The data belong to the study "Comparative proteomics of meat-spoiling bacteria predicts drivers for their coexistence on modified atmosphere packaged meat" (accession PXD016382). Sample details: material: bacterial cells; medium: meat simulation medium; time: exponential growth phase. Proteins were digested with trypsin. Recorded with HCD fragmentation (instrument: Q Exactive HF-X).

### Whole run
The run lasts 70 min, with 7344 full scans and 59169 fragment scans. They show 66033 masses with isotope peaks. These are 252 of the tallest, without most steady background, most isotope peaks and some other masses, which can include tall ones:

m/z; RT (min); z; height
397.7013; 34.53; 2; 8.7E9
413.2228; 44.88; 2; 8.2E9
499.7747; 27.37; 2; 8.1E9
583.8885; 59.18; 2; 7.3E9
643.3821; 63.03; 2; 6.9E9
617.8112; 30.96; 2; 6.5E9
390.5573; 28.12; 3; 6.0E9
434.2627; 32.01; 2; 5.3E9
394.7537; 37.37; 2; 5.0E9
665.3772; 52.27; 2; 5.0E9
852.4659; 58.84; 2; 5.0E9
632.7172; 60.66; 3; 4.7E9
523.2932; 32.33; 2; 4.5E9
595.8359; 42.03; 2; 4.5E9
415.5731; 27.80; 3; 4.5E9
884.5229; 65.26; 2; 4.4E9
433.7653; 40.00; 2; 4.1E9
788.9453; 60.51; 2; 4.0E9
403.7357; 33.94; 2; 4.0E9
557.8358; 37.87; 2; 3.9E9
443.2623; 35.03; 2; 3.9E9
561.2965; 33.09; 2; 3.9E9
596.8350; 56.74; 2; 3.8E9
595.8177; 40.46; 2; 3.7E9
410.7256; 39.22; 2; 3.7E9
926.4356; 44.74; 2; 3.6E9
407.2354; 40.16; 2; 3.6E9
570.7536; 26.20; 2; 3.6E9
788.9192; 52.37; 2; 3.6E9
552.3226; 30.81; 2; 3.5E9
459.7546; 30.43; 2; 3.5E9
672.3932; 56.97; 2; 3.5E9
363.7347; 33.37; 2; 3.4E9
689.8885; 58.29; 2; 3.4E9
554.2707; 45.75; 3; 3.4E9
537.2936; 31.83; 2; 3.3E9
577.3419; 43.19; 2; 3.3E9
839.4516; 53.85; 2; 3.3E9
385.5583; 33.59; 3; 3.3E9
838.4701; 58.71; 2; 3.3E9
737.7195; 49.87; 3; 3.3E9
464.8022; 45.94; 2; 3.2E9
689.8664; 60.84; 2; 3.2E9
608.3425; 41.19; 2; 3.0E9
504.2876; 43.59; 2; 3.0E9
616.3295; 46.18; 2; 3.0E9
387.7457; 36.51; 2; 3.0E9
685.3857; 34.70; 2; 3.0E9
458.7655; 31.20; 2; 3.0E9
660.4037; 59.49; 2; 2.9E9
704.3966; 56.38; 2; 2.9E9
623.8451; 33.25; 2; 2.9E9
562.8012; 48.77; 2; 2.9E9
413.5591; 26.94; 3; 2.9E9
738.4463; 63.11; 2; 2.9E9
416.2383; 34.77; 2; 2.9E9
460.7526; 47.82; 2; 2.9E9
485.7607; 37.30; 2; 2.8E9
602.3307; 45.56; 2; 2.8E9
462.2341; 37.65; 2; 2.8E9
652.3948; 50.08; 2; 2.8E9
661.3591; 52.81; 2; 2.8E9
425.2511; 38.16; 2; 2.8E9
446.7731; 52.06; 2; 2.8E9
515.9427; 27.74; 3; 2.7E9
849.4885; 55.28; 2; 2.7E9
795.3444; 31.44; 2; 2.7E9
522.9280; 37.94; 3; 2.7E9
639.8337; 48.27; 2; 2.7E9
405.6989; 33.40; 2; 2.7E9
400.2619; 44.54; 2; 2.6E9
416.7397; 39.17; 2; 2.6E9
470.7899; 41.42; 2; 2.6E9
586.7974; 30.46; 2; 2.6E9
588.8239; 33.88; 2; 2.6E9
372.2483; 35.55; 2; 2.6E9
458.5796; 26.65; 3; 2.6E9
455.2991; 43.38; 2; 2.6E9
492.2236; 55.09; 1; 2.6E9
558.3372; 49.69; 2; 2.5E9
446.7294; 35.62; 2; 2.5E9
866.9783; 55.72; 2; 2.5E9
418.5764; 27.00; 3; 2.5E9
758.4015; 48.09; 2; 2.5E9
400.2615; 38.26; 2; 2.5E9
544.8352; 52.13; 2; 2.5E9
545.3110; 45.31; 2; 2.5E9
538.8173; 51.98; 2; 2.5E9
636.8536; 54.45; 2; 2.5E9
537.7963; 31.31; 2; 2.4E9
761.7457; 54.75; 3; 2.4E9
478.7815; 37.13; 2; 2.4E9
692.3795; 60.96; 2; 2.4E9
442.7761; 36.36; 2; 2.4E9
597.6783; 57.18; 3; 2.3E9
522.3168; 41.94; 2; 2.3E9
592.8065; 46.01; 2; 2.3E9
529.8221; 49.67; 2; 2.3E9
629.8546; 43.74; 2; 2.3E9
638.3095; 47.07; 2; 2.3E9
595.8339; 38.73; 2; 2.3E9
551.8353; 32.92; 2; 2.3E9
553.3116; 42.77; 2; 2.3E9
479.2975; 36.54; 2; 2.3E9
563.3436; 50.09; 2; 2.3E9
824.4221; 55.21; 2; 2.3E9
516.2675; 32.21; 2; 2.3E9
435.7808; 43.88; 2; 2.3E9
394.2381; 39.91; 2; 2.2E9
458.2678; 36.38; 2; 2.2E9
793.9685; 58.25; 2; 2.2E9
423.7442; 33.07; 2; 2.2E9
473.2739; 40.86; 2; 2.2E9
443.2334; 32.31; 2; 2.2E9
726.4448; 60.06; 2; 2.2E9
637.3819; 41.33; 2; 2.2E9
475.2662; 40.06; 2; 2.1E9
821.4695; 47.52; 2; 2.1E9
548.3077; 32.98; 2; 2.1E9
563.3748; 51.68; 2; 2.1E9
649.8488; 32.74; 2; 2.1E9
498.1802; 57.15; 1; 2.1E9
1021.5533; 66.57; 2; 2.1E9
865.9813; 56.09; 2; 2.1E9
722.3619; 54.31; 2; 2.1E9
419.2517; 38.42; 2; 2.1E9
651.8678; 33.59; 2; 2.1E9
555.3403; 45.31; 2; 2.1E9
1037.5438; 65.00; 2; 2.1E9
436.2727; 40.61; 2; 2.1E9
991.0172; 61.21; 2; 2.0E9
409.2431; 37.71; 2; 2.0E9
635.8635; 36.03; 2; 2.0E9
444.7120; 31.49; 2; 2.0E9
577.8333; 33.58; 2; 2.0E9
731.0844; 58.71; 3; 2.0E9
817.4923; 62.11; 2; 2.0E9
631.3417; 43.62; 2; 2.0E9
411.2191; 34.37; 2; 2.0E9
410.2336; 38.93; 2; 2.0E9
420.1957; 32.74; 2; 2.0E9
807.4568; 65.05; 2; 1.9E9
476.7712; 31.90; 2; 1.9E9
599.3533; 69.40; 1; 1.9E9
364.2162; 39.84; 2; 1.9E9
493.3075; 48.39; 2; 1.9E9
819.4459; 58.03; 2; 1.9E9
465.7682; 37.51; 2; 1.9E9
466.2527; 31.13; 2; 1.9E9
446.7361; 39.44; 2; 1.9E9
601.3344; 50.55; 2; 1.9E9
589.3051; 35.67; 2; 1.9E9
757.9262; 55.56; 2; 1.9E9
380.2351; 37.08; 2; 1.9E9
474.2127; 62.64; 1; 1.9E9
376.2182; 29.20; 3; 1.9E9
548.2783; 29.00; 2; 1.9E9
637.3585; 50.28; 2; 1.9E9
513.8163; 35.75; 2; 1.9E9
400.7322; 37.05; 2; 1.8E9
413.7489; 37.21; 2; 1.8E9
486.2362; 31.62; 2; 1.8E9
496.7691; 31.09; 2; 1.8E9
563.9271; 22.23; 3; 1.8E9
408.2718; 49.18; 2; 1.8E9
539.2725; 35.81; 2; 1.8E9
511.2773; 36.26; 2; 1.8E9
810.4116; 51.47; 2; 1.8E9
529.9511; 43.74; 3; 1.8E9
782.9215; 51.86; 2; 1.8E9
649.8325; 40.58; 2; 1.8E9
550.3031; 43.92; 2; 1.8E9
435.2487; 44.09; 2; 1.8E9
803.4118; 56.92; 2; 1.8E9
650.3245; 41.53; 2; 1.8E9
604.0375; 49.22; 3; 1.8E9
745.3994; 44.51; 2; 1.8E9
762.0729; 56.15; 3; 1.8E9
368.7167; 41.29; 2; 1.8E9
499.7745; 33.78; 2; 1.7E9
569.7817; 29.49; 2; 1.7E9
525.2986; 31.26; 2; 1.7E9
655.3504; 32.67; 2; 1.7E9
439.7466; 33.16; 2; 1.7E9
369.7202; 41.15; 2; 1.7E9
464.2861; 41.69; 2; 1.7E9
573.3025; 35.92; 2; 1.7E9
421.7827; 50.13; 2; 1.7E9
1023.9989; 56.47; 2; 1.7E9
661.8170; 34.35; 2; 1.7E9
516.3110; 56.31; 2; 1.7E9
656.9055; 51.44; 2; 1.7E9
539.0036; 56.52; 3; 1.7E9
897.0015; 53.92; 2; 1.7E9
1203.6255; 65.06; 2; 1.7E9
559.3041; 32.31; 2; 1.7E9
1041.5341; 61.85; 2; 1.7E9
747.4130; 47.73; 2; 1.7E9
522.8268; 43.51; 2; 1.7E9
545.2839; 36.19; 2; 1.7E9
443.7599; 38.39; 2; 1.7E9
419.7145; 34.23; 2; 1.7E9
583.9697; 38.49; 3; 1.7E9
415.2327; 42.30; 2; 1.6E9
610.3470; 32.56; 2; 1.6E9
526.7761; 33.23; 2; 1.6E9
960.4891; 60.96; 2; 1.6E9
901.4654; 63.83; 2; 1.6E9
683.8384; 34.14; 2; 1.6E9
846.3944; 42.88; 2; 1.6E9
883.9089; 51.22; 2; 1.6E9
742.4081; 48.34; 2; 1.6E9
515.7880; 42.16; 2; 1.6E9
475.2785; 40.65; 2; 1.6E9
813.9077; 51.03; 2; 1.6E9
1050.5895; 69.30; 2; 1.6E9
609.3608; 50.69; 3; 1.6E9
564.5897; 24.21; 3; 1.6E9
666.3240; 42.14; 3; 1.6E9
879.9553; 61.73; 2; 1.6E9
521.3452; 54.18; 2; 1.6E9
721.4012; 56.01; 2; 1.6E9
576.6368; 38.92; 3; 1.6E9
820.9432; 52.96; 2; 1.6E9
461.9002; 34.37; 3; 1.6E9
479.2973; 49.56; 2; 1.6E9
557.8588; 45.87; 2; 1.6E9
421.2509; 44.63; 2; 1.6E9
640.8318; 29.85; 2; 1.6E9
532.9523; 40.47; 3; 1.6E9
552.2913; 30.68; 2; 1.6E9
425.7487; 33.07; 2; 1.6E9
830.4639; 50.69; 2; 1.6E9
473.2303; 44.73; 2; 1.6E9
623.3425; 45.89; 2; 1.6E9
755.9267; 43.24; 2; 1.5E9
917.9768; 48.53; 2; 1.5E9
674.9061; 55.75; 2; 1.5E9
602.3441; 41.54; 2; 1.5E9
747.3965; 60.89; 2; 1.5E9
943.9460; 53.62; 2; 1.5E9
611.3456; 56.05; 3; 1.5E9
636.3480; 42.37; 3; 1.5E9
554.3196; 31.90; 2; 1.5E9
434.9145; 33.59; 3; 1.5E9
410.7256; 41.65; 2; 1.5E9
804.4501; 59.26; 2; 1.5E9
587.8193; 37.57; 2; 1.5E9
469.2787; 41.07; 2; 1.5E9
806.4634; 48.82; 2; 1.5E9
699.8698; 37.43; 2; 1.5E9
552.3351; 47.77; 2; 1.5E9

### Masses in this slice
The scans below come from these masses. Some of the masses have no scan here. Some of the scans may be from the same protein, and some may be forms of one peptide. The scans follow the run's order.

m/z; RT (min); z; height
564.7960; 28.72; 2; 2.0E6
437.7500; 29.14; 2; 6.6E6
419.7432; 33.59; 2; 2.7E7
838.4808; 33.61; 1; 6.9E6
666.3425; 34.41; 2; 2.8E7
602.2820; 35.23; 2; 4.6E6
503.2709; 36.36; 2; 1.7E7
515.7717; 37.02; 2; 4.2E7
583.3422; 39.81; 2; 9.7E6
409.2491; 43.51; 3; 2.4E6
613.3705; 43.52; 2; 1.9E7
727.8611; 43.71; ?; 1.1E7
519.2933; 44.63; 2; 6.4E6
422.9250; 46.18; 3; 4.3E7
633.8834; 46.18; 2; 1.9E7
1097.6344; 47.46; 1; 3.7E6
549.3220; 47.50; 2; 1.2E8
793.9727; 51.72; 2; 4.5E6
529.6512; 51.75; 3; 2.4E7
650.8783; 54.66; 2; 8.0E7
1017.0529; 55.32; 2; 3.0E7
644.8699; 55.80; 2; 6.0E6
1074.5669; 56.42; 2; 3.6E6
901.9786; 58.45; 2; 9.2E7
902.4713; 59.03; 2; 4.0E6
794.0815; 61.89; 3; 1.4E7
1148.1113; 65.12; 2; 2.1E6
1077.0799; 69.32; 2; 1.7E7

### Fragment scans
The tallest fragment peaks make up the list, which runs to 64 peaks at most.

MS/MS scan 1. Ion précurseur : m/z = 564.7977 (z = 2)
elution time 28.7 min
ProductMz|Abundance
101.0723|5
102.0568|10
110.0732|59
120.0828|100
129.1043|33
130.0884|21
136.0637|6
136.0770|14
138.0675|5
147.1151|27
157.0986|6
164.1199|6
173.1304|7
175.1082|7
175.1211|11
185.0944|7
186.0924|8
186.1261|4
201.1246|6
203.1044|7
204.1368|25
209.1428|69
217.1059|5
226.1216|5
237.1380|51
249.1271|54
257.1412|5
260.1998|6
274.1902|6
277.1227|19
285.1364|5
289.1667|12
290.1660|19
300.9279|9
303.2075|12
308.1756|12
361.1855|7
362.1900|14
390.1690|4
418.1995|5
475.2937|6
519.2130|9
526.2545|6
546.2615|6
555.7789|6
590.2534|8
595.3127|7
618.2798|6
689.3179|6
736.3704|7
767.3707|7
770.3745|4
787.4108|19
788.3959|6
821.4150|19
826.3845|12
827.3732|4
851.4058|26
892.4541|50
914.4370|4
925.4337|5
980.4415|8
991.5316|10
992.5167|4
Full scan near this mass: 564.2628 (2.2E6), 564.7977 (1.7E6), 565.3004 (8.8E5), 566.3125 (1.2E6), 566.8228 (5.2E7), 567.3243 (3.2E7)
Candidate peptides: {"HVAPEYEVGK": "confident, 99%"}
Source protein: N-acetyldiaminopimelate deacetylase (CNY62_08965, A0A1D2LED5)
Ions assigned: 102.0568 immonium E, 110.0732 immonium H, 129.1043 y(1)-H2O, 130.0884 y(1)-NH3, 136.0770 immonium Y, 147.1151 y(1), 157.0986 internal-VG, 186.1261 y(2)-H2O, 204.1368 y(2), 209.1428 a(2), 237.1380 b(2), 290.1660 b(3)-H2O, 303.2075 y(3), 308.1756 b(3), 390.1690 internal-PEY, 519.2130 internal-PEYE, 595.3127 y(5), 821.4150 y(7), 826.3845 b(7), 892.4541 y(8), 991.5316 y(9)

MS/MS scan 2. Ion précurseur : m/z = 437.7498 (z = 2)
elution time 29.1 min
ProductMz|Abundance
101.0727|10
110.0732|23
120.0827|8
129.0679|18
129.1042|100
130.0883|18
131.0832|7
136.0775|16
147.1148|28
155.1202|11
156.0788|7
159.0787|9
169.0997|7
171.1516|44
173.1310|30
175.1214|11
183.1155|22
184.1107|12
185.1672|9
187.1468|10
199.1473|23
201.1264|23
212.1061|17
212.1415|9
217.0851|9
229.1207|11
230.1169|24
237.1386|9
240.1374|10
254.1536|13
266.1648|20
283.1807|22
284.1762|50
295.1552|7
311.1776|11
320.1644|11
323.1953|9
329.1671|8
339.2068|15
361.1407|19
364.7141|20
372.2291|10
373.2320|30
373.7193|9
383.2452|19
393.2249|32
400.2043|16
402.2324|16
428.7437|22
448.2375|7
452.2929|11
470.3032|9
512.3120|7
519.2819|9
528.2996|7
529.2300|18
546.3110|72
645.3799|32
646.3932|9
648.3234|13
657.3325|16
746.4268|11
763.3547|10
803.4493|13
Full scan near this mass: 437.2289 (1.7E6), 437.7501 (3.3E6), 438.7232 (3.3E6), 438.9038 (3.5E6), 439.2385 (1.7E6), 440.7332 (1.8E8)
Candidate peptides: {"AGTVYVHK": "confident, 99%"}
Source protein: Dihydroxyacetone kinase, N-terminal domain (dhaK, A0A2X0QPI5)
Ions assigned: 101.0727 a(2), 110.0732 immonium H, 129.0679 b(2), 129.1042 y(1)-H2O, 130.0883 y(1)-NH3, 136.0775 immonium Y, 147.1148 y(1), 212.1061 b(3)-H2O, 230.1169 b(3), 266.1648 y(2)-H2O, 284.1762 y(2), 311.1776 b(4)-H2O, 323.1953 y(5)++, 364.7141 y(6)-H2O++, 373.7193 y(6)++, 383.2452 y(3), 393.2249 y(7)-H2O++, 400.2043 internal-YVH, 402.2324 y(7)++, 428.7437 p-H2O++, 528.2996 y(4)-H2O, 546.3110 y(4), 645.3799 y(5), 746.4268 y(6), 803.4493 y(7)

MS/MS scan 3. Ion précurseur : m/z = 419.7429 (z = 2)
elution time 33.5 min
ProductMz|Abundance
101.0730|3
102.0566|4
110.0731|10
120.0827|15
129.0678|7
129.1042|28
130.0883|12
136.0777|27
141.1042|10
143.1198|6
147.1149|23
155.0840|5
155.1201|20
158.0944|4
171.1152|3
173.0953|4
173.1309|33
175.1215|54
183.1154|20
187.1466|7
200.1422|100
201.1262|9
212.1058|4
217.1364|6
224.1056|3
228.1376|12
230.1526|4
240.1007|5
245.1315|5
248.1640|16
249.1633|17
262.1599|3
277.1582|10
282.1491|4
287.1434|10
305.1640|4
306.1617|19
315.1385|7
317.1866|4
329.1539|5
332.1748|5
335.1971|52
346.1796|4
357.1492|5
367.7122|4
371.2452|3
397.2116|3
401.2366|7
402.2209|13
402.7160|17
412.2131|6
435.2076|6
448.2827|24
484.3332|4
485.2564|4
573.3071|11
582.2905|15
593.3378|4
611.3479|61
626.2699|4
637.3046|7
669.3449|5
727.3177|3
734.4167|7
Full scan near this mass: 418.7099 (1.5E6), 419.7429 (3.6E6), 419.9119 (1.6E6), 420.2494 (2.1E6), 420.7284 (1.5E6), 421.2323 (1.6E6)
Candidate peptides: {"NIYISTK": "confident, 99%"}
Source protein: Putative aldehyde dehydrogenase AldA (BTBSAS_90104, A0A1D2JTI4)
Ions assigned: 129.1042 y(1)-H2O, 130.0883 y(1)-NH3, 136.0777 immonium Y, 147.1149 y(1), 173.1309 internal-IS-CO, 183.1154 internal-IS-H2O, 200.1422 a(2), 201.1262 internal-IS, 228.1376 b(2), 230.1526 y(2)-H2O, 248.1640 y(2), 249.1633 internal-IY-CO, 277.1582 internal-IY, 317.1866 y(3)-H2O, 335.1971 y(3), 448.2827 y(4), 573.3071 b(5)-H2O, 593.3378 y(5)-H2O, 611.3479 y(5)

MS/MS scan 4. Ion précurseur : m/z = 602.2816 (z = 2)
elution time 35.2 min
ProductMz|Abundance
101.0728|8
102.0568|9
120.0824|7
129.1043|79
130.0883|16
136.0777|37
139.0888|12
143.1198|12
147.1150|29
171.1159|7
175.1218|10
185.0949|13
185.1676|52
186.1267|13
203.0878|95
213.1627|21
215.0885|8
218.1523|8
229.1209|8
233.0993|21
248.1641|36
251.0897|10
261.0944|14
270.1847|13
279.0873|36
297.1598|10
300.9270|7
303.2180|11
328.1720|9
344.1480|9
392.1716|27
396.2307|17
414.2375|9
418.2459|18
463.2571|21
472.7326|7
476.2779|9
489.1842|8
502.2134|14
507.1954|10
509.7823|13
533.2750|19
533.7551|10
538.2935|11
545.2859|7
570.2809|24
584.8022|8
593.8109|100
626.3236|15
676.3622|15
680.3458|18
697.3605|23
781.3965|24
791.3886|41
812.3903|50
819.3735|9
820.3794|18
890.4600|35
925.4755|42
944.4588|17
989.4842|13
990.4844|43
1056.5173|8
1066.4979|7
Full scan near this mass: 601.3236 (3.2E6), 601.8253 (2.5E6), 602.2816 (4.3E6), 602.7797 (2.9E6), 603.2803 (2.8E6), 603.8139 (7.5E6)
Candidate peptides: {"M[Oxidation]MLDAYSQTK": "probable, 95%", "MM[Oxidation]LDAYSQTK": "unlikely, 5%"}
Source protein: Putative aldehyde dehydrogenase AldA (BTBSAS_90104, A0A1D2JTI4)
Ions assigned for the leading candidate: 101.0728 immonium Q, 129.1043 y(1)-H2O, 130.0883 y(1)-NH3, 136.0777 immonium Y, 147.1150 y(1), 215.0885 b(2)-CH4SO, 248.1641 y(2), 251.0897 a(2), 279.0873 b(2), 328.1720 b(3)-CH4SO, 392.1716 b(3), 463.2571 y(4), 570.2809 p-CH4SO++, 626.3236 y(5), 697.3605 y(6), 812.3903 y(7), 925.4755 y(8), 1056.5173 y(9)

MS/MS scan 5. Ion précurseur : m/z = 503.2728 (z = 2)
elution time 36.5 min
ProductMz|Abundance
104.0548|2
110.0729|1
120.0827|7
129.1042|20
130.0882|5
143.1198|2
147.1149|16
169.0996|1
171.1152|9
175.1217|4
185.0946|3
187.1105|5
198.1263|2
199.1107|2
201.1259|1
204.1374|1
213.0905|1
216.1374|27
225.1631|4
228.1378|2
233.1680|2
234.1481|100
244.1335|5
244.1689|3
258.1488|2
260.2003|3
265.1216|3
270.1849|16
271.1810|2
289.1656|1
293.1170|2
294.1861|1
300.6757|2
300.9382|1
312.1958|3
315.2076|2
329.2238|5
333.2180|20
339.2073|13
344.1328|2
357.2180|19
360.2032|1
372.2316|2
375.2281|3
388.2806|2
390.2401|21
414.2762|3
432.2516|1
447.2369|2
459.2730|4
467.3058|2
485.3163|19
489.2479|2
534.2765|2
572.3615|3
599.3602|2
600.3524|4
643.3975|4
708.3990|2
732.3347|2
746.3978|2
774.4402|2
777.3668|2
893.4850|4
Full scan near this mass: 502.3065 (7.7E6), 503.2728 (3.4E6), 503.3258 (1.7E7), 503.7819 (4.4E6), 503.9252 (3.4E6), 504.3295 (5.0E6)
Candidate peptides: {"ETMAIVNAR isolated at M+1": "probable, 90%"}
Source protein: N-acetyldiaminopimelate deacetylase (CNY62_08965, A0A1D2LED5)
Ions assigned: 104.0548 immonium M, 175.1217 y(1), 213.0905 b(2)-H2O, 344.1328 b(3)-H2O, 360.2032 y(3), 459.2730 y(4), 572.3615 y(5), 643.3975 y(6), 774.4402 y(7)

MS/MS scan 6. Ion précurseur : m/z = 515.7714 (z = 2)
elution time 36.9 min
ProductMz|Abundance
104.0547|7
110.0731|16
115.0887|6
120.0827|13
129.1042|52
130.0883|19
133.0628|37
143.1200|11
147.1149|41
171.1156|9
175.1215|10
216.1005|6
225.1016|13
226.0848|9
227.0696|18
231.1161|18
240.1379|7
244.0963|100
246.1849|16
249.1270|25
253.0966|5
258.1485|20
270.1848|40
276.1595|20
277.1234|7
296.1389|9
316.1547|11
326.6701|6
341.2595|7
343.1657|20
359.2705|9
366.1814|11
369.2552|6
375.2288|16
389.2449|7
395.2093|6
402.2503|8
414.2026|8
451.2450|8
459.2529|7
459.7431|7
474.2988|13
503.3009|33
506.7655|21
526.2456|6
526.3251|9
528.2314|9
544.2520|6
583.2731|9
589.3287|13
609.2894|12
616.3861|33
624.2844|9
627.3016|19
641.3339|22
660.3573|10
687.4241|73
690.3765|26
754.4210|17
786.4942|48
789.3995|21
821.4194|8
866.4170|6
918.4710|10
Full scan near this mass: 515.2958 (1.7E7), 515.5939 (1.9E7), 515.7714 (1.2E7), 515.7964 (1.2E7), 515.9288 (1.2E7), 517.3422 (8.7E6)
Candidate peptides: {"EFIDHLEK": "confident, 99%"}
Source protein: N-acetyldiaminopimelate deacetylase (CNY62_08965, A0A1D2LED5)
Ions assigned: 110.0731 immonium H, 120.0827 immonium F, 129.1042 y(1)-H2O, 130.0883 y(1)-NH3, 147.1149 y(1), 249.1270 a(2), 258.1485 y(2)-H2O, 276.1595 y(2), 277.1234 b(2), 366.1814 internal-IDH, 389.2449 y(3), 451.2450 y(7)++, 506.7655 p-H2O++, 624.2844 b(5)-H2O, 641.3339 y(5), 754.4210 y(6), 866.4170 b(7)-H2O

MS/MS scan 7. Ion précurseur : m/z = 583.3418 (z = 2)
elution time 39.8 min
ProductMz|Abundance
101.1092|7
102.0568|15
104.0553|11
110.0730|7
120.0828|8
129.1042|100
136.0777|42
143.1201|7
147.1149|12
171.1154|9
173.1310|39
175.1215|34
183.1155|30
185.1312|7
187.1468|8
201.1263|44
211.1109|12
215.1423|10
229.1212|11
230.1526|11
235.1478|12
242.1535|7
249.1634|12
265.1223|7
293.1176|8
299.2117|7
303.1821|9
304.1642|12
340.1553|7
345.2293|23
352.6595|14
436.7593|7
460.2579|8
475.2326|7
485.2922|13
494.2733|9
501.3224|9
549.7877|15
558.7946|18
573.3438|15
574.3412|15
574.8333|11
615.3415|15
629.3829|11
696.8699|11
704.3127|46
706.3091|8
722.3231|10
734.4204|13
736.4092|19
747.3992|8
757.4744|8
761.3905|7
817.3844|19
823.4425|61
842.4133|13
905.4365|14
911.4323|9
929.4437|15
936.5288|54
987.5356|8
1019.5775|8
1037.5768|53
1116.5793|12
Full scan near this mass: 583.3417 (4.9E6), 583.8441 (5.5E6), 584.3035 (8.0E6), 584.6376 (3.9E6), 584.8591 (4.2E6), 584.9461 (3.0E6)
Candidate peptides: {"KTISYLDAVR": "confident, 99%"}
Source protein: DUF1189 domain-containing protein (CNY62_01920, A0A1D2LTE8)
Ions assigned: 101.1092 a(1), 136.0777 immonium Y, 175.1215 y(1), 230.1526 b(2), 345.2293 y(3), 460.2579 y(4), 573.3438 y(5), 574.3412 p-H2O++, 574.8333 p-NH3++, 736.4092 y(6), 823.4425 y(7), 936.5288 y(8), 1037.5768 y(9)
Further peaks fit a co-eluting peptide: EVEYIEDDKQNVIR [z=3] - 229.1212 b(2), 501.3224 y(4), 629.3829 y(5), 757.4744 y(6), 987.5356 y(8), 1116.5793 y(9)

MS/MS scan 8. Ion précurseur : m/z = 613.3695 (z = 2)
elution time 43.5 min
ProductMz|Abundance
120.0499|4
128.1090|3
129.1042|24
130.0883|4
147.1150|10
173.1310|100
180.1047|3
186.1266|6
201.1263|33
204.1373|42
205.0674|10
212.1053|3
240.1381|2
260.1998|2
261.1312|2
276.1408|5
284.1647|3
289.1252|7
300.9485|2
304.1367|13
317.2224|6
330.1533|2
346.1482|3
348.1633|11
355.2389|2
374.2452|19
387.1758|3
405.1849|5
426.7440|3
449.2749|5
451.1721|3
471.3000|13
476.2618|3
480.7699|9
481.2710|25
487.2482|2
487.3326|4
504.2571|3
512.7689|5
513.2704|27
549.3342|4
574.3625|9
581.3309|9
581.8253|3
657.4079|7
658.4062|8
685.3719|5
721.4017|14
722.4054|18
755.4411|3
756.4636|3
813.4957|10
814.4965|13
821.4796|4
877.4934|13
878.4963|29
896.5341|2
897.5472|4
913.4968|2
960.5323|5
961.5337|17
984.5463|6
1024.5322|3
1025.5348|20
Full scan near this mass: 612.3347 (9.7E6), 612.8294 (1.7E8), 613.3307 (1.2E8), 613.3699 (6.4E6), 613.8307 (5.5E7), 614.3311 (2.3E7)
Candidate peptides: {"KIADDLVPNIK": "probable, 90%"}
Source protein: Dihydroxyacetone kinase, N-terminal domain (dhaK, A0A2X0QPI5)
Ions assigned: 129.1042 y(1)-H2O, 130.0883 y(1)-NH3, 147.1150 y(1), 260.1998 y(2), 374.2452 y(3), 426.7440 b(8)++, 471.3000 y(4), 755.4411 b(7), 913.4968 y(8), 984.5463 y(9)
Further peaks fit a co-eluting peptide: SIM[Oxidation]GVM[Oxidation]SLGIGK [z=2] - 201.1263 b(2), 204.1373 y(2), 317.2224 y(3), 348.1633 b(3), 405.1849 b(4), 487.3326 y(5), 504.2571 b(5), 574.3625 y(6), 721.4017 y(7), 877.4934 y(9), 1024.5322 y(10)

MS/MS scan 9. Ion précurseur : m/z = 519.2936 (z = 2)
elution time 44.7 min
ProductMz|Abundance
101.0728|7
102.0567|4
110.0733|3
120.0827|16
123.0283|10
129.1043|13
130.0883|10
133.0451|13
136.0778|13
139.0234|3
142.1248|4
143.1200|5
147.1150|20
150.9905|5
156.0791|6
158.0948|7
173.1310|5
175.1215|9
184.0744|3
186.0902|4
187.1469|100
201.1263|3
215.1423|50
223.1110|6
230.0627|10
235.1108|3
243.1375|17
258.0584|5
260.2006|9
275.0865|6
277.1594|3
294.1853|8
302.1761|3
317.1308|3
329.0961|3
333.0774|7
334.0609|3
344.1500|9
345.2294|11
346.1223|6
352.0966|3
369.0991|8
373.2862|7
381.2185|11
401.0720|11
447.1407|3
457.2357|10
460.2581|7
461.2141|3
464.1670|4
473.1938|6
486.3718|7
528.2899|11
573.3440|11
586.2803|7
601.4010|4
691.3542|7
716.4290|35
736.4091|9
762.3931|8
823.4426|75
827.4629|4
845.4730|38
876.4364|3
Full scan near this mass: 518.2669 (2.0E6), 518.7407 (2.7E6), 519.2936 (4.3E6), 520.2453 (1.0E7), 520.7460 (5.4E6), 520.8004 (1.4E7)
Against scan 7, the neutral mass is about 128.10 Da lighter. Shared peaks include that scan's y(1), y(3), y(4), y(5), y(6) and y(7).
Candidate peptides: {"TISYLDAVR": "confident, 99%"}
Source protein: DUF1189 domain-containing protein (CNY62_01920, A0A1D2LTE8)
Ions assigned: 136.0778 immonium Y, 158.0948 y(1)-NH3, 173.1310 internal-IS-CO, 175.1215 y(1), 187.1469 a(2), 201.1263 internal-IS, 215.1423 b(2), 277.1594 internal-YL, 302.1761 b(3), 345.2294 y(3), 460.2581 y(4), 573.3440 y(5), 736.4091 y(6), 823.4426 y(7)

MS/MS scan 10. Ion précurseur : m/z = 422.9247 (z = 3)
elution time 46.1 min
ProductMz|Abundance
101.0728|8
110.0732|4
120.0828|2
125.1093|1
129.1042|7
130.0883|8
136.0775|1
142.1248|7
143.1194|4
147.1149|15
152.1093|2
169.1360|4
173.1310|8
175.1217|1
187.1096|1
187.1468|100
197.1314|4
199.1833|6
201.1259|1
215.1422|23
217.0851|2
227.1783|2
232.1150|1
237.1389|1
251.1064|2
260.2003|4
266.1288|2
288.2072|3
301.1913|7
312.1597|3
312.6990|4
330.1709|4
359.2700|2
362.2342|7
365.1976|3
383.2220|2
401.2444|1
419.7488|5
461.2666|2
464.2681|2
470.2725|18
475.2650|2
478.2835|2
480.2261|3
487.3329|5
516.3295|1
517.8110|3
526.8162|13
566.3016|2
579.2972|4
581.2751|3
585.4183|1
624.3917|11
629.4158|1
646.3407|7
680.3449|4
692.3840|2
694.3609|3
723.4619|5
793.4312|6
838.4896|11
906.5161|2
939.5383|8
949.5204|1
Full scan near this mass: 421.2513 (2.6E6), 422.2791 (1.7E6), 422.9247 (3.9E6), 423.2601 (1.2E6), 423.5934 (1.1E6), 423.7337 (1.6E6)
Candidate peptides: {"TLLTDVHQVIK": "confident, 99%"}
Source protein: DUF1189 domain-containing protein (CNY62_01920, A0A1D2LTE8)
Ions assigned: 101.0728 immonium Q, 110.0732 immonium H, 129.1042 y(1)-H2O, 130.0883 y(1)-NH3, 147.1149 y(1), 187.1468 a(2), 197.1314 b(2)-H2O, 199.1833 internal-LL-CO, 215.1422 b(2), 217.0851 internal-TD, 227.1783 internal-LL, 237.1389 internal-VH, 260.2003 y(2), 266.1288 internal-HQ, 312.1597 internal-LTD-H2O, 312.6990 y(5)++, 330.1709 internal-LTD, 359.2700 y(3), 362.2342 y(6)++, 365.1976 internal-VHQ, 419.7488 y(7)++, 461.2666 y(8)-H2O++, 464.2681 internal-VHQV, 470.2725 y(8)++, 478.2835 internal-HQVI, 480.2261 internal-DVHQ, 487.3329 y(4), 517.8110 y(9)-H2O++, 526.8162 y(9)++, 624.3917 y(5), 723.4619 y(6), 838.4896 y(7), 939.5383 y(8)

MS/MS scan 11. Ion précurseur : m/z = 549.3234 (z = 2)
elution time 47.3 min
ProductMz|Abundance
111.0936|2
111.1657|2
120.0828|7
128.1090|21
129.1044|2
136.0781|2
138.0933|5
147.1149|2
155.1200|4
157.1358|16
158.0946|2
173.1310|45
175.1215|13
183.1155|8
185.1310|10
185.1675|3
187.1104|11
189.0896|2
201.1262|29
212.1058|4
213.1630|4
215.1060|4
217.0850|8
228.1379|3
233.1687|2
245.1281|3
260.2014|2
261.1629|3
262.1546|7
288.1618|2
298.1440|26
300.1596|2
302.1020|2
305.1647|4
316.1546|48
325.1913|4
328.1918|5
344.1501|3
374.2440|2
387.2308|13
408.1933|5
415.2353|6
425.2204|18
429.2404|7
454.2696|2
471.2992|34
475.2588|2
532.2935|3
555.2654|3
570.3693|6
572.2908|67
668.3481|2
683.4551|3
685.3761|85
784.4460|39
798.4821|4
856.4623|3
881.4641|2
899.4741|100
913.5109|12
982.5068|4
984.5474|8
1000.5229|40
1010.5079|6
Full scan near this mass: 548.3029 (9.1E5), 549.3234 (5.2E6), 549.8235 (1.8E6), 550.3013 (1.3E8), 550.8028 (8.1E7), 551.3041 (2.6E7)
Relative to scan 8, the neutral mass is about 128.09 Da lighter. The peaks in common include that scan's y(1), y(2), y(3), y(4), y(8) and y(9).
Candidate peptides: {"IADDLVPNIK": "probable, 90%"}
Source protein: Dihydroxyacetone kinase, N-terminal domain (dhaK, A0A2X0QPI5)
Ions assigned: 129.1044 y(1)-H2O, 147.1149 y(1), 157.1358 a(2), 185.1310 b(2), 260.2014 y(2), 300.1596 b(3), 374.2440 y(3), 454.2696 y(4)-NH3, 471.2992 y(4), 570.3693 y(5), 683.4551 y(6), 798.4821 y(7), 913.5109 y(8), 984.5474 y(9)

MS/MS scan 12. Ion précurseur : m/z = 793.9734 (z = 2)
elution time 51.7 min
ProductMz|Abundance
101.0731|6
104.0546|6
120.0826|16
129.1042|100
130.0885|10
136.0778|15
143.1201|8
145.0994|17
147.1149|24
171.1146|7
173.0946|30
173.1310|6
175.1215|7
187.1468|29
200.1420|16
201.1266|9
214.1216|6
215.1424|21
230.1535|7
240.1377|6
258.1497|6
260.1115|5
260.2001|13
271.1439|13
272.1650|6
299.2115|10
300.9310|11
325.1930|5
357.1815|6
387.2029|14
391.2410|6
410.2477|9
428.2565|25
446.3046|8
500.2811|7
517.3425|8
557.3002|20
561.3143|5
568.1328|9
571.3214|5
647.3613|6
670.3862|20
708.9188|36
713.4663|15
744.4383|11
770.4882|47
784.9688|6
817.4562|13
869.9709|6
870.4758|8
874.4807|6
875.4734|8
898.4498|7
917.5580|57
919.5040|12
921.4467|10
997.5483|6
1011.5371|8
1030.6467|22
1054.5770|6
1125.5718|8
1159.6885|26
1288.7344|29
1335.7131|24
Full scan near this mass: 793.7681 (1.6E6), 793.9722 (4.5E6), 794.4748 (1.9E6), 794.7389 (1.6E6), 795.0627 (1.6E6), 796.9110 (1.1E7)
Candidate peptides: {"VAKEEIFGPVASVIK": "confident, 99%"}
Source protein: Putative aldehyde dehydrogenase AldA (BTBSAS_90104, A0A1D2JTI4)
Ions assigned: 120.0826 immonium F, 129.1042 y(1)-H2O, 130.0885 y(1)-NH3, 143.1201 a(2), 147.1149 y(1), 171.1146 b(2), 200.1420 internal-AK, 230.1535 internal-KE-CO, 240.1377 internal-KE-H2O, 258.1497 internal-KE, 260.2001 y(2), 299.2115 b(3), 325.1930 internal-GPVA, 410.2477 b(4)-H2O, 428.2565 b(4), 446.3046 y(4), 500.2811 internal-KEEI, 517.3425 y(5), 557.3002 b(5), 571.3214 b(11)++, 670.3862 b(6), 708.9188 y(13)++, 713.4663 y(7), 744.4383 y(14)++, 770.4882 y(8), 784.9688 p-H2O++, 817.4562 b(7), 874.4807 b(8), 917.5580 y(9), 1030.6467 y(10), 1159.6885 y(11), 1288.7344 y(12)

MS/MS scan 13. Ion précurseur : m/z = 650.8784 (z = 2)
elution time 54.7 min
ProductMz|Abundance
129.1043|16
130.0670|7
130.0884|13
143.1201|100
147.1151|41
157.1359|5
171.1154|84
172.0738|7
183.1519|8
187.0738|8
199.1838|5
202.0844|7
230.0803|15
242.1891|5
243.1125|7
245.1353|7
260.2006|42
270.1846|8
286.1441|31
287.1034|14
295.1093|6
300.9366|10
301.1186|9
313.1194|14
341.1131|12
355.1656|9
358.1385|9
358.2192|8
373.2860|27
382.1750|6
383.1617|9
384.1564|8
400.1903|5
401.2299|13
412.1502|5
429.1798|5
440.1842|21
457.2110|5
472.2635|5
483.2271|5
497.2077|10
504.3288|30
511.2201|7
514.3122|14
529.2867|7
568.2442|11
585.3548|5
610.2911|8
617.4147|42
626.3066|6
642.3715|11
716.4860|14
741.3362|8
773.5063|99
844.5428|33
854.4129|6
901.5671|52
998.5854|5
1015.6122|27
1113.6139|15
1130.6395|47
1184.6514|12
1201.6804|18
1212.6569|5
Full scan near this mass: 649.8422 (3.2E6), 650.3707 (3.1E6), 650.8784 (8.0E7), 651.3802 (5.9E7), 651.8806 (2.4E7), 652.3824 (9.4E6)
Candidate peptides: {"VADNGAGVLMIIK": "confident, 99%"}
Source protein: Dihydroxyacetone kinase, N-terminal domain (dhaK, A0A2X0QPI5)
Ions assigned: 129.1043 y(1)-H2O, 130.0884 y(1)-NH3, 143.1201 a(2), 147.1151 y(1), 171.1154 b(2), 172.0738 internal-NG, 187.0738 internal-AD, 202.0844 internal-DN-CO, 230.0803 internal-DN, 242.1891 y(2)-H2O, 243.1125 internal-NGA, 245.1353 internal-LM, 260.2006 y(2), 270.1846 internal-GVL, 286.1441 b(3), 287.1034 internal-DNG, 301.1186 internal-ADN, 358.1385 internal-ADNG, 358.2192 internal-LMI, 373.2860 y(3), 382.1750 b(4)-H2O, 383.1617 b(4)-NH3, 400.1903 b(4), 401.2299 internal-GVLM, 440.1842 b(5)-NH3, 457.2110 b(5), 504.3288 y(4), 511.2201 b(6)-NH3, 568.2442 b(7)-NH3, 617.4147 y(5), 716.4860 y(6), 773.5063 y(7), 844.5428 y(8), 901.5671 y(9), 998.5854 y(10)-NH3, 1015.6122 y(10), 1113.6139 y(11)-NH3, 1130.6395 y(11), 1184.6514 y(12)-NH3, 1201.6804 y(12)

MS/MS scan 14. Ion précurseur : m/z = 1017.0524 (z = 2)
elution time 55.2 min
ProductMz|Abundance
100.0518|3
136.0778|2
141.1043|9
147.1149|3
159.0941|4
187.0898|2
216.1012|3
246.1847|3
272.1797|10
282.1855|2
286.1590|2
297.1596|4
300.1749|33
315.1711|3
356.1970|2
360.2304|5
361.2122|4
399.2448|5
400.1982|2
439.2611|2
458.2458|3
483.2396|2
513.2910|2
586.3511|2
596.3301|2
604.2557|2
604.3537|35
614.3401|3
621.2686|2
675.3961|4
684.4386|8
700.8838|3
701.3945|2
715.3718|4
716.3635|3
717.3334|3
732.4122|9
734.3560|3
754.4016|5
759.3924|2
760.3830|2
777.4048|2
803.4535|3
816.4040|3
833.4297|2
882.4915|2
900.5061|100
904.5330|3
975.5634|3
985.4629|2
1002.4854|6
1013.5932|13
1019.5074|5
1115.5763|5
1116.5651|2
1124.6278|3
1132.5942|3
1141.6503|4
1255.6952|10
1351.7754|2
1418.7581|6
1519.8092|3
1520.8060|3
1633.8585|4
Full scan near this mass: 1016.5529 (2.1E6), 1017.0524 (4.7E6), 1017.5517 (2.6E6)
Candidate peptides: {"IWVNTYNQIPAGAPFGGVK isolated at M+1": "confident, 99%"}
Source protein: Putative aldehyde dehydrogenase AldA (BTBSAS_90104, A0A1D2JTI4)
Ions assigned: 136.0778 immonium Y, 147.1149 y(1), 159.0941 immonium W, 216.1012 internal-NT, 246.1847 y(2), 272.1797 a(2), 282.1855 internal-IPA, 286.1590 internal-WV, 297.1596 internal-PAGA, 300.1749 b(2), 315.1711 internal-VNT, 356.1970 internal-NQI, 360.2304 y(4), 399.2448 b(3), 458.2458 internal-PFGGV, 513.2910 b(4), 596.3301 b(5)-H2O, 604.3537 y(6), 614.3401 b(5), 675.3961 y(7), 732.4122 y(8), 759.3924 b(6)-H2O, 760.3830 b(6)-NH3, 777.4048 b(6), 803.4535 y(9), 900.5061 y(10), 1002.4854 b(8)-NH3, 1013.5932 y(11), 1019.5074 b(8), 1115.5763 b(9)-NH3, 1124.6278 y(12)-NH3, 1132.5942 b(9), 1141.6503 y(12), 1255.6952 y(13), 1418.7581 y(14), 1519.8092 y(15), 1520.8060 y(15) 13C, 1633.8585 y(16)

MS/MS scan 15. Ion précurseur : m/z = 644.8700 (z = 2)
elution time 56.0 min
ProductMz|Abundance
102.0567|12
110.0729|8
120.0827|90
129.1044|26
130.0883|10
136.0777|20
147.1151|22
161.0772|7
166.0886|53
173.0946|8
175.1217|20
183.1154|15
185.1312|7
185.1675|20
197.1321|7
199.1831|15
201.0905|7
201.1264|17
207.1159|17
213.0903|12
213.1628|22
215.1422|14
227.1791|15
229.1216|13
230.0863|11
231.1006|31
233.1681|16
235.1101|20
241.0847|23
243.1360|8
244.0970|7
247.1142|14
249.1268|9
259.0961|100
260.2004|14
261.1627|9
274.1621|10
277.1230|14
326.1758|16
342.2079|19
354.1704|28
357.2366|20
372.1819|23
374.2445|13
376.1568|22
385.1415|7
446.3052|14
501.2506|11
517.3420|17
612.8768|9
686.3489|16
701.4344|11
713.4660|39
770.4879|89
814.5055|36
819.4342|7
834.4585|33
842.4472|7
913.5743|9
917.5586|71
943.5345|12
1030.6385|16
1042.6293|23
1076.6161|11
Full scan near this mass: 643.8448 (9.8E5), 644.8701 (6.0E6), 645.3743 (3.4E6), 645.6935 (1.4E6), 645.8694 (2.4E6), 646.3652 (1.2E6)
Compared with scan 12, this peptide measures about 298.21 Da lighter. Recurring here: scan 12's y(1), y(2), y(4), y(5), y(7), y(8), y(9) and y(10). Moved by the same mass: that scan's b(5) to 259.0961 (b(2) here), b(6) to 372.1819 (b(3) here).
Candidate peptides: {"EEIFGPVASVIK": "confident, 99%"}
Source protein: Putative aldehyde dehydrogenase AldA (BTBSAS_90104, A0A1D2JTI4)
Ions assigned: 102.0567 a(1), 120.0827 immonium F, 129.1044 y(1)-H2O, 130.0883 y(1)-NH3, 147.1151 y(1), 185.1675 internal-VI-CO, 197.1321 internal-PV, 213.1628 internal-VI, 215.1422 internal-EI-CO, 231.1006 a(2), 233.1681 internal-IF-CO, 241.0847 b(2)-H2O, 243.1360 internal-EI, 259.0961 b(2), 260.2004 y(2), 261.1627 internal-IF, 354.1704 b(3)-H2O, 357.2366 y(7)++, 372.1819 b(3), 446.3052 y(4), 517.3420 y(5), 713.4660 y(7), 770.4879 y(8), 917.5586 y(9), 1030.6385 y(10)

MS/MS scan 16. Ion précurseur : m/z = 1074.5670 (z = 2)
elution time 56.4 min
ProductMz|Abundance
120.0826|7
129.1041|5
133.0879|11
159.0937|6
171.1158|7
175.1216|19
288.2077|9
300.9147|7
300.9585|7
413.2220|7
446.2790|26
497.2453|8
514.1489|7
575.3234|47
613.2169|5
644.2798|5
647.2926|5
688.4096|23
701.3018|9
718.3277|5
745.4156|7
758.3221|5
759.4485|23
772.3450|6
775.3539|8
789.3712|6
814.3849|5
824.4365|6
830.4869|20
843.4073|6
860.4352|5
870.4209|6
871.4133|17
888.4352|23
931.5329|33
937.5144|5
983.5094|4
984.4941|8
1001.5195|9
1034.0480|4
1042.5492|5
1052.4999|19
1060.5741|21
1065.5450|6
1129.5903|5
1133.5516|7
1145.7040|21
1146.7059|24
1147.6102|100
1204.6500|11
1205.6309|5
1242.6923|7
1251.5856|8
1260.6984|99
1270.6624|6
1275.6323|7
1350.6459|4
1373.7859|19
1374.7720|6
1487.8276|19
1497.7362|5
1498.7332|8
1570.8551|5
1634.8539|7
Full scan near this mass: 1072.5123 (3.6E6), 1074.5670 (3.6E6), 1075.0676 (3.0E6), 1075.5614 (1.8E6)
Candidate peptides: {"VAAGNTM[Oxidation]NIISETAAIEGTIR": "confident, 99%"}
Source protein: N-acetyldiaminopimelate deacetylase (CNY62_08965, A0A1D2LED5)
Ions assigned: 171.1158 b(2), 175.1216 y(1), 288.2077 y(2), 413.2220 b(5), 446.2790 y(4), 497.2453 b(6)-NH3, 575.3234 y(5), 644.2798 b(7)-NH3, 688.4096 y(6), 758.3221 b(8)-NH3, 759.4485 y(7), 775.3539 b(8), 824.4365 b(9)-CH4SO, 830.4869 y(8), 870.4209 b(9)-H2O, 871.4133 b(9)-NH3, 888.4352 b(9), 931.5329 y(9), 983.5094 b(10)-H2O, 984.4941 b(10)-NH3, 1001.5195 b(10), 1060.5741 y(10), 1129.5903 y(11)-H2O, 1147.6102 y(11), 1242.6923 y(12)-H2O, 1260.6984 y(12), 1373.7859 y(13), 1487.8276 y(14), 1634.8539 y(15)

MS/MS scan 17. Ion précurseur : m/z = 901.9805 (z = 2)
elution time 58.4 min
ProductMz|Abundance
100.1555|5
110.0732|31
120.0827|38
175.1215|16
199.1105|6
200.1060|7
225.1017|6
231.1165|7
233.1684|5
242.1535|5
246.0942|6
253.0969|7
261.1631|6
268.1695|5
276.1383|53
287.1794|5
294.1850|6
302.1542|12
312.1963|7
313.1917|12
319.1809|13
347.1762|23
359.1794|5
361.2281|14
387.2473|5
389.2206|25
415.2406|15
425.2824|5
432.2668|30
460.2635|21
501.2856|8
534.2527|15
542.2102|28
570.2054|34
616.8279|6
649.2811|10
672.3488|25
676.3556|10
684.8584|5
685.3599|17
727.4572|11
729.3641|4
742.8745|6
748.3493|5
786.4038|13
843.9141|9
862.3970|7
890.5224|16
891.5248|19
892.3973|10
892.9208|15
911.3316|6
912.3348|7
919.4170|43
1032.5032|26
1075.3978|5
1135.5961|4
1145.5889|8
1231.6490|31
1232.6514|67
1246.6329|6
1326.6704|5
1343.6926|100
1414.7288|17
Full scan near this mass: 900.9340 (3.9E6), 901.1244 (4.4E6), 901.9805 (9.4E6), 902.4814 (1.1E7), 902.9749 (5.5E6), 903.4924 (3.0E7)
Candidate peptides: {"GAFLAPTLLGNVDNNMR": "confident, 99%"}
Source protein: Putative aldehyde dehydrogenase AldA (BTBSAS_90104, A0A1D2JTI4)
Ions assigned: 120.0827 immonium F, 175.1215 y(1), 199.1105 internal-PT, 233.1684 internal-FL-CO, 246.0942 internal-NM, 261.1631 internal-FL, 276.1383 b(3), 294.1850 internal-PTL-H2O, 312.1963 internal-PTL, 361.2281 a(4), 389.2206 b(4), 425.2824 internal-PTLL, 432.2668 a(5), 460.2635 b(5), 534.2527 y(4), 649.2811 y(5), 672.3488 y(12)++, 748.3493 y(6), 862.3970 y(7), 919.4170 y(8), 1032.5032 y(9), 1145.5889 y(10), 1246.6329 y(11), 1326.6704 y(12)-NH3, 1343.6926 y(12), 1414.7288 y(13)

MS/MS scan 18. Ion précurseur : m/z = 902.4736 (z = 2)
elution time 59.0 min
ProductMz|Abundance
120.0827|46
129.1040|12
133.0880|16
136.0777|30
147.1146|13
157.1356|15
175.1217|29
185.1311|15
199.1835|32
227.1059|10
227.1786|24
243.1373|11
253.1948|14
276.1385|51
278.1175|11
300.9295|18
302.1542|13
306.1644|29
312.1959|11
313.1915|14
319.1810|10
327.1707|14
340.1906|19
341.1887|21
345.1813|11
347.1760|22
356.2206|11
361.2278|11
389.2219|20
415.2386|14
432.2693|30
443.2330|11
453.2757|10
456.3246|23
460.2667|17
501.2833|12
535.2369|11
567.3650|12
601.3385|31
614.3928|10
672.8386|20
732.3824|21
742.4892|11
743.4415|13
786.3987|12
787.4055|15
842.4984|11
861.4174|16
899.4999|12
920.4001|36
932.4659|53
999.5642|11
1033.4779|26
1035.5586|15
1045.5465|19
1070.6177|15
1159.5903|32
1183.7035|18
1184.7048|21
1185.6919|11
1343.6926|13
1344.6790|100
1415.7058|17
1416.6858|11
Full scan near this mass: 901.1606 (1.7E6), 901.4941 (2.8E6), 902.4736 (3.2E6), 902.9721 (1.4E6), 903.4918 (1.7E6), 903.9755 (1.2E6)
Relative to scan 17, this peptide measures about 0.99 Da heavier. Recurring here: scan 17's b(3), b(4), b(5) and y(1). Moved by the same mass, divided by the ion's charge: that scan's y(4) to 535.2369, y(8) to 920.4001, y(9) to 1033.4779, y(12) to 1344.6790, y(12)++ to 672.8386.
Candidate peptides: {"GAFLAPTLLGNVDNN[Deamidated]MR": "likely, 75%", "GAFLAPTLLGNVDN[Deamidated]NMR": "unlikely, 20%"}
Source protein: Putative aldehyde dehydrogenase AldA (BTBSAS_90104, A0A1D2JTI4)
Ions assigned for the leading candidate: 120.0827 immonium F, 175.1217 y(1), 276.1385 b(3), 306.1644 y(2), 312.1959 internal-PTL, 361.2278 a(4), 389.2219 b(4), 432.2693 a(5), 460.2667 b(5), 535.2369 y(4), 672.8386 y(12)++, 920.4001 y(8), 1033.4779 y(9), 1344.6790 y(12), 1415.7058 y(13)

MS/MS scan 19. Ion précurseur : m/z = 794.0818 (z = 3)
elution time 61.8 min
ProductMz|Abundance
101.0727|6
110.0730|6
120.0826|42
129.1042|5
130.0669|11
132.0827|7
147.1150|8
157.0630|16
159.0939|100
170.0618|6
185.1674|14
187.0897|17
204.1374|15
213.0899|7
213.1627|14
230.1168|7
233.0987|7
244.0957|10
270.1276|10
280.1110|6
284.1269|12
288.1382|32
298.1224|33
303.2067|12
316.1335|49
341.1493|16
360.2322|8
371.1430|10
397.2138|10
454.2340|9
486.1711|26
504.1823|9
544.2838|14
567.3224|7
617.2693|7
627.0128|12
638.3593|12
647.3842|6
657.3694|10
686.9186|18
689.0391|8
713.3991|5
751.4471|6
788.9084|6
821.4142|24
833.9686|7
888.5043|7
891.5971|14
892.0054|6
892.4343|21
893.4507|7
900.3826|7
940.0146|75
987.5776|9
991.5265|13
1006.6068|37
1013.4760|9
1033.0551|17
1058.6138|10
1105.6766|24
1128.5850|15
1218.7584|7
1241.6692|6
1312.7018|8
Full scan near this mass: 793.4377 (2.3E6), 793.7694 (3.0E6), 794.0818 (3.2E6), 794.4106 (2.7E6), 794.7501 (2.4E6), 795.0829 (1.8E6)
Compared with scan 1, the neutral mass is about 1251.64 Da heavier. Shared peaks include that scan's y(1), y(2), y(3), y(7) and y(9).
Candidate peptides: {"EWWPDQILALHVAPEYEVGK": "confident, 99%"}
Source protein: N-acetyldiaminopimelate deacetylase (CNY62_08965, A0A1D2LED5)
Ions assigned: 101.0727 immonium Q, 110.0730 immonium H, 129.1042 y(1)-H2O, 147.1150 y(1), 159.0939 immonium W, 204.1374 y(2), 213.0899 internal-PD, 244.0957 internal-DQ, 288.1382 a(2), 298.1224 b(2)-H2O, 303.2067 y(3), 316.1335 b(2), 341.1493 internal-PDQ, 397.2138 internal-VAPE, 454.2340 internal-PDQI, 567.3224 internal-PDQIL, 627.0128 y(17)+++, 638.3593 internal-PDQILA, 689.0391 y(18)+++, 713.3991 y(13)++, 821.4142 y(7), 833.9686 y(15)++, 940.0146 y(17)++, 991.5265 y(9), 1033.0551 y(18)++, 1128.5850 y(10), 1241.6692 y(11), 1312.7018 y(12)

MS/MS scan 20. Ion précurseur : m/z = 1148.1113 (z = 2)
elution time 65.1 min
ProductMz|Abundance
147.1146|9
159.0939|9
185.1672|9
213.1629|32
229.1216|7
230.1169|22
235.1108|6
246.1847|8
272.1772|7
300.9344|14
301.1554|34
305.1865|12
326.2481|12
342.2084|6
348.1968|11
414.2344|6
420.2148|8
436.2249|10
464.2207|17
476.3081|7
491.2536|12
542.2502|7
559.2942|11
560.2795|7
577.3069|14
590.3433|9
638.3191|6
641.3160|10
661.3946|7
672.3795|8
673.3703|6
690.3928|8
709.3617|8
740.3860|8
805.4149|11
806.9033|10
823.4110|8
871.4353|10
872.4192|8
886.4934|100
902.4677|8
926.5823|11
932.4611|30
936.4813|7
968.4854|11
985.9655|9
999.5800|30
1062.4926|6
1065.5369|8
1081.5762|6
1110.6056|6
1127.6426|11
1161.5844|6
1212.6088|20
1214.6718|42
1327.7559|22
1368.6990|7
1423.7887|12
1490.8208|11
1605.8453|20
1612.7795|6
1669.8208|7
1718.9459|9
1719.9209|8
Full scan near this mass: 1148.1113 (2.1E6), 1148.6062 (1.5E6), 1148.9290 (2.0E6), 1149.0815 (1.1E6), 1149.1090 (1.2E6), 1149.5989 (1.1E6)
Candidate peptides: {"TQAYLLDYLSQLPQANMVVK": "probable, 90%"}
Source protein: N-acetyldiaminopimelate deacetylase (CNY62_08965, A0A1D2LED5)
Ions assigned: 147.1146 y(1), 229.1216 internal-LD, 230.1169 b(2), 235.1108 internal-AY, 246.1847 y(2), 301.1554 b(3), 342.2084 internal-LLD, 348.1968 internal-AYL, 436.2249 a(4), 464.2207 b(4), 542.2502 internal-PQANM, 559.2942 b(5)-H2O, 560.2795 b(5)-NH3, 577.3069 b(5), 590.3433 y(5), 641.3160 internal-PQANMV, 672.3795 b(6)-H2O, 673.3703 b(6)-NH3, 690.3928 b(6), 805.4149 b(7), 886.4934 y(8), 968.4854 b(8), 999.5800 y(9), 1081.5762 b(9), 1110.6056 y(10)-NH3, 1127.6426 y(10), 1214.6718 y(11), 1327.7559 y(12), 1490.8208 y(13), 1605.8453 y(14), 1718.9459 y(15)

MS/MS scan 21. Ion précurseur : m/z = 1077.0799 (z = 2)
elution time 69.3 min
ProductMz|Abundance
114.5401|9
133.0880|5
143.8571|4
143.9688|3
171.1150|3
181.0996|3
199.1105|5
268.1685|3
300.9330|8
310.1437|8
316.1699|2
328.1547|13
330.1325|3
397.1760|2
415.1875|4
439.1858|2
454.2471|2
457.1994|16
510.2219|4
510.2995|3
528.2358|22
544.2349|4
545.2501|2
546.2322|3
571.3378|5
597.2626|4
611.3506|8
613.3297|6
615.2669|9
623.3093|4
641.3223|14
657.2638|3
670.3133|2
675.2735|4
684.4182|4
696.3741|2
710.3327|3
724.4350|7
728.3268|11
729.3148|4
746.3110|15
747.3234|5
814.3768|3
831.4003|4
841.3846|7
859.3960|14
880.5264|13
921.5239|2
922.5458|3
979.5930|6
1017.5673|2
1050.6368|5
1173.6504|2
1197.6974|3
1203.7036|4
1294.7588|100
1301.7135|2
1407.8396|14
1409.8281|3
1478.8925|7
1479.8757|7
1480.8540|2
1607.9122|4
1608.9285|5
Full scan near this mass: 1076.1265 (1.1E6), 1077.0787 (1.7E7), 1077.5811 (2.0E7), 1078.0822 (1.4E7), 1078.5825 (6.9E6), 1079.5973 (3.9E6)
Candidate peptides: {"MSPTEEALPFAVGVITSYLK": "confident, 99%"}
Source protein: N-acetyldiaminopimelate deacetylase (CNY62_08965, A0A1D2LED5)
Ions assigned: 171.1150 internal-AV, 181.0996 internal-PT-H2O, 199.1105 internal-PT, 310.1437 internal-PTE-H2O, 316.1699 internal-PFA, 328.1547 internal-PTE, 330.1325 internal-EEA, 415.1875 internal-SPTE, 457.1994 internal-PTEE, 510.2995 y(4), 528.2358 internal-PTEEA, 546.2322 b(5), 611.3506 y(5), 641.3223 internal-PTEEAL, 657.2638 b(6)-H2O, 675.2735 b(6), 724.4350 y(6), 746.3110 b(7), 831.4003 a(8), 841.3846 b(8)-H2O, 859.3960 b(8), 880.5264 y(8), 979.5930 y(9), 1050.6368 y(10), 1197.6974 y(11), 1294.7588 y(12), 1407.8396 y(13), 1478.8925 y(14), 1607.9122 y(15), 1608.9285 y(15) 13C

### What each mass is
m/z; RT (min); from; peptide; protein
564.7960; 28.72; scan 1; HVAPEYEVGK; N-acetyldiaminopimelate deacetylase (A0A1D2LED5)
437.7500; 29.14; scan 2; AGTVYVHK; dhaK
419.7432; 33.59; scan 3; NIYISTK; Putative aldehyde dehydrogenase AldA (A0A1D2JTI4)
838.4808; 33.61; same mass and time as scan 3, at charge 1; NIYISTK; Putative aldehyde dehydrogenase AldA (A0A1D2JTI4)
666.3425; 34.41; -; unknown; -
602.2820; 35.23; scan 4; M[Oxidation]MLDAYSQTK (site uncertain); Putative aldehyde dehydrogenase AldA (A0A1D2JTI4)
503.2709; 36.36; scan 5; ETMAIVNAR isolated at M+1; N-acetyldiaminopimelate deacetylase (A0A1D2LED5)
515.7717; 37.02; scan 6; EFIDHLEK; N-acetyldiaminopimelate deacetylase (A0A1D2LED5)
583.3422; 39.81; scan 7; KTISYLDAVR; DUF1189 domain-containing protein (A0A1D2LTE8)
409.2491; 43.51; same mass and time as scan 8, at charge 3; KIADDLVPNIK; dhaK
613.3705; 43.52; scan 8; KIADDLVPNIK; dhaK
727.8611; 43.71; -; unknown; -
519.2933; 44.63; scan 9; TISYLDAVR; DUF1189 domain-containing protein (A0A1D2LTE8)
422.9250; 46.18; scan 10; TLLTDVHQVIK; DUF1189 domain-containing protein (A0A1D2LTE8)
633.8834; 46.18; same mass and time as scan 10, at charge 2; TLLTDVHQVIK; DUF1189 domain-containing protein (A0A1D2LTE8)
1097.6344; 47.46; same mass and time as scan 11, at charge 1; IADDLVPNIK; dhaK
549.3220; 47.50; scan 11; IADDLVPNIK; dhaK
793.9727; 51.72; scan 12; VAKEEIFGPVASVIK; Putative aldehyde dehydrogenase AldA (A0A1D2JTI4)
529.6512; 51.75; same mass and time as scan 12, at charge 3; VAKEEIFGPVASVIK; Putative aldehyde dehydrogenase AldA (A0A1D2JTI4)
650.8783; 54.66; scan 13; VADNGAGVLMIIK; dhaK
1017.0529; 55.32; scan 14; IWVNTYNQIPAGAPFGGVK isolated at M+1; Putative aldehyde dehydrogenase AldA (A0A1D2JTI4)
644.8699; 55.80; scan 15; EEIFGPVASVIK; Putative aldehyde dehydrogenase AldA (A0A1D2JTI4)
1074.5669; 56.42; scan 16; VAAGNTM[Oxidation]NIISETAAIEGTIR; N-acetyldiaminopimelate deacetylase (A0A1D2LED5)
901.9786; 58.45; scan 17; GAFLAPTLLGNVDNNMR; Putative aldehyde dehydrogenase AldA (A0A1D2JTI4)
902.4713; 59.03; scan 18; GAFLAPTLLGNVDNN[Deamidated]MR (site uncertain); Putative aldehyde dehydrogenase AldA (A0A1D2JTI4)
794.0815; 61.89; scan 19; EWWPDQILALHVAPEYEVGK; N-acetyldiaminopimelate deacetylase (A0A1D2LED5)
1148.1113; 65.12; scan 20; TQAYLLDYLSQLPQANMVVK; N-acetyldiaminopimelate deacetylase (A0A1D2LED5)
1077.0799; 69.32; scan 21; MSPTEEALPFAVGVITSYLK; N-acetyldiaminopimelate deacetylase (A0A1D2LED5)

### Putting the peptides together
- Scans 1, 5, 6, 16, 19, 20 and 21: 7 peptides of N-acetyldiaminopimelate deacetylase (CNY62_08965, A0A1D2LED5). These scans cover residues 26-45, 144-163, 230-250, 255-263, 299-306 and 351-370 of its 374 residues.
- Scans 2, 8, 11 and 13: 4 peptides of Dihydroxyacetone kinase, N-terminal domain (dhaK, A0A2X0QPI5). These scans cover residues 92-104, 151-158 and 175-185 of its 329 residues.
- Scans 3, 4, 12, 14, 15, 17 and 18: 6 peptides of Putative aldehyde dehydrogenase AldA (BTBSAS_90104, A0A1D2JTI4). These scans cover residues 366-397, 439-457 and 468-484 of its 491 residues.
- Scans 7, 9 and 10: 3 peptides of DUF1189 domain-containing protein (CNY62_01920, A0A1D2LTE8). These scans cover residues 53-63 and 198-207 of its 265 residues.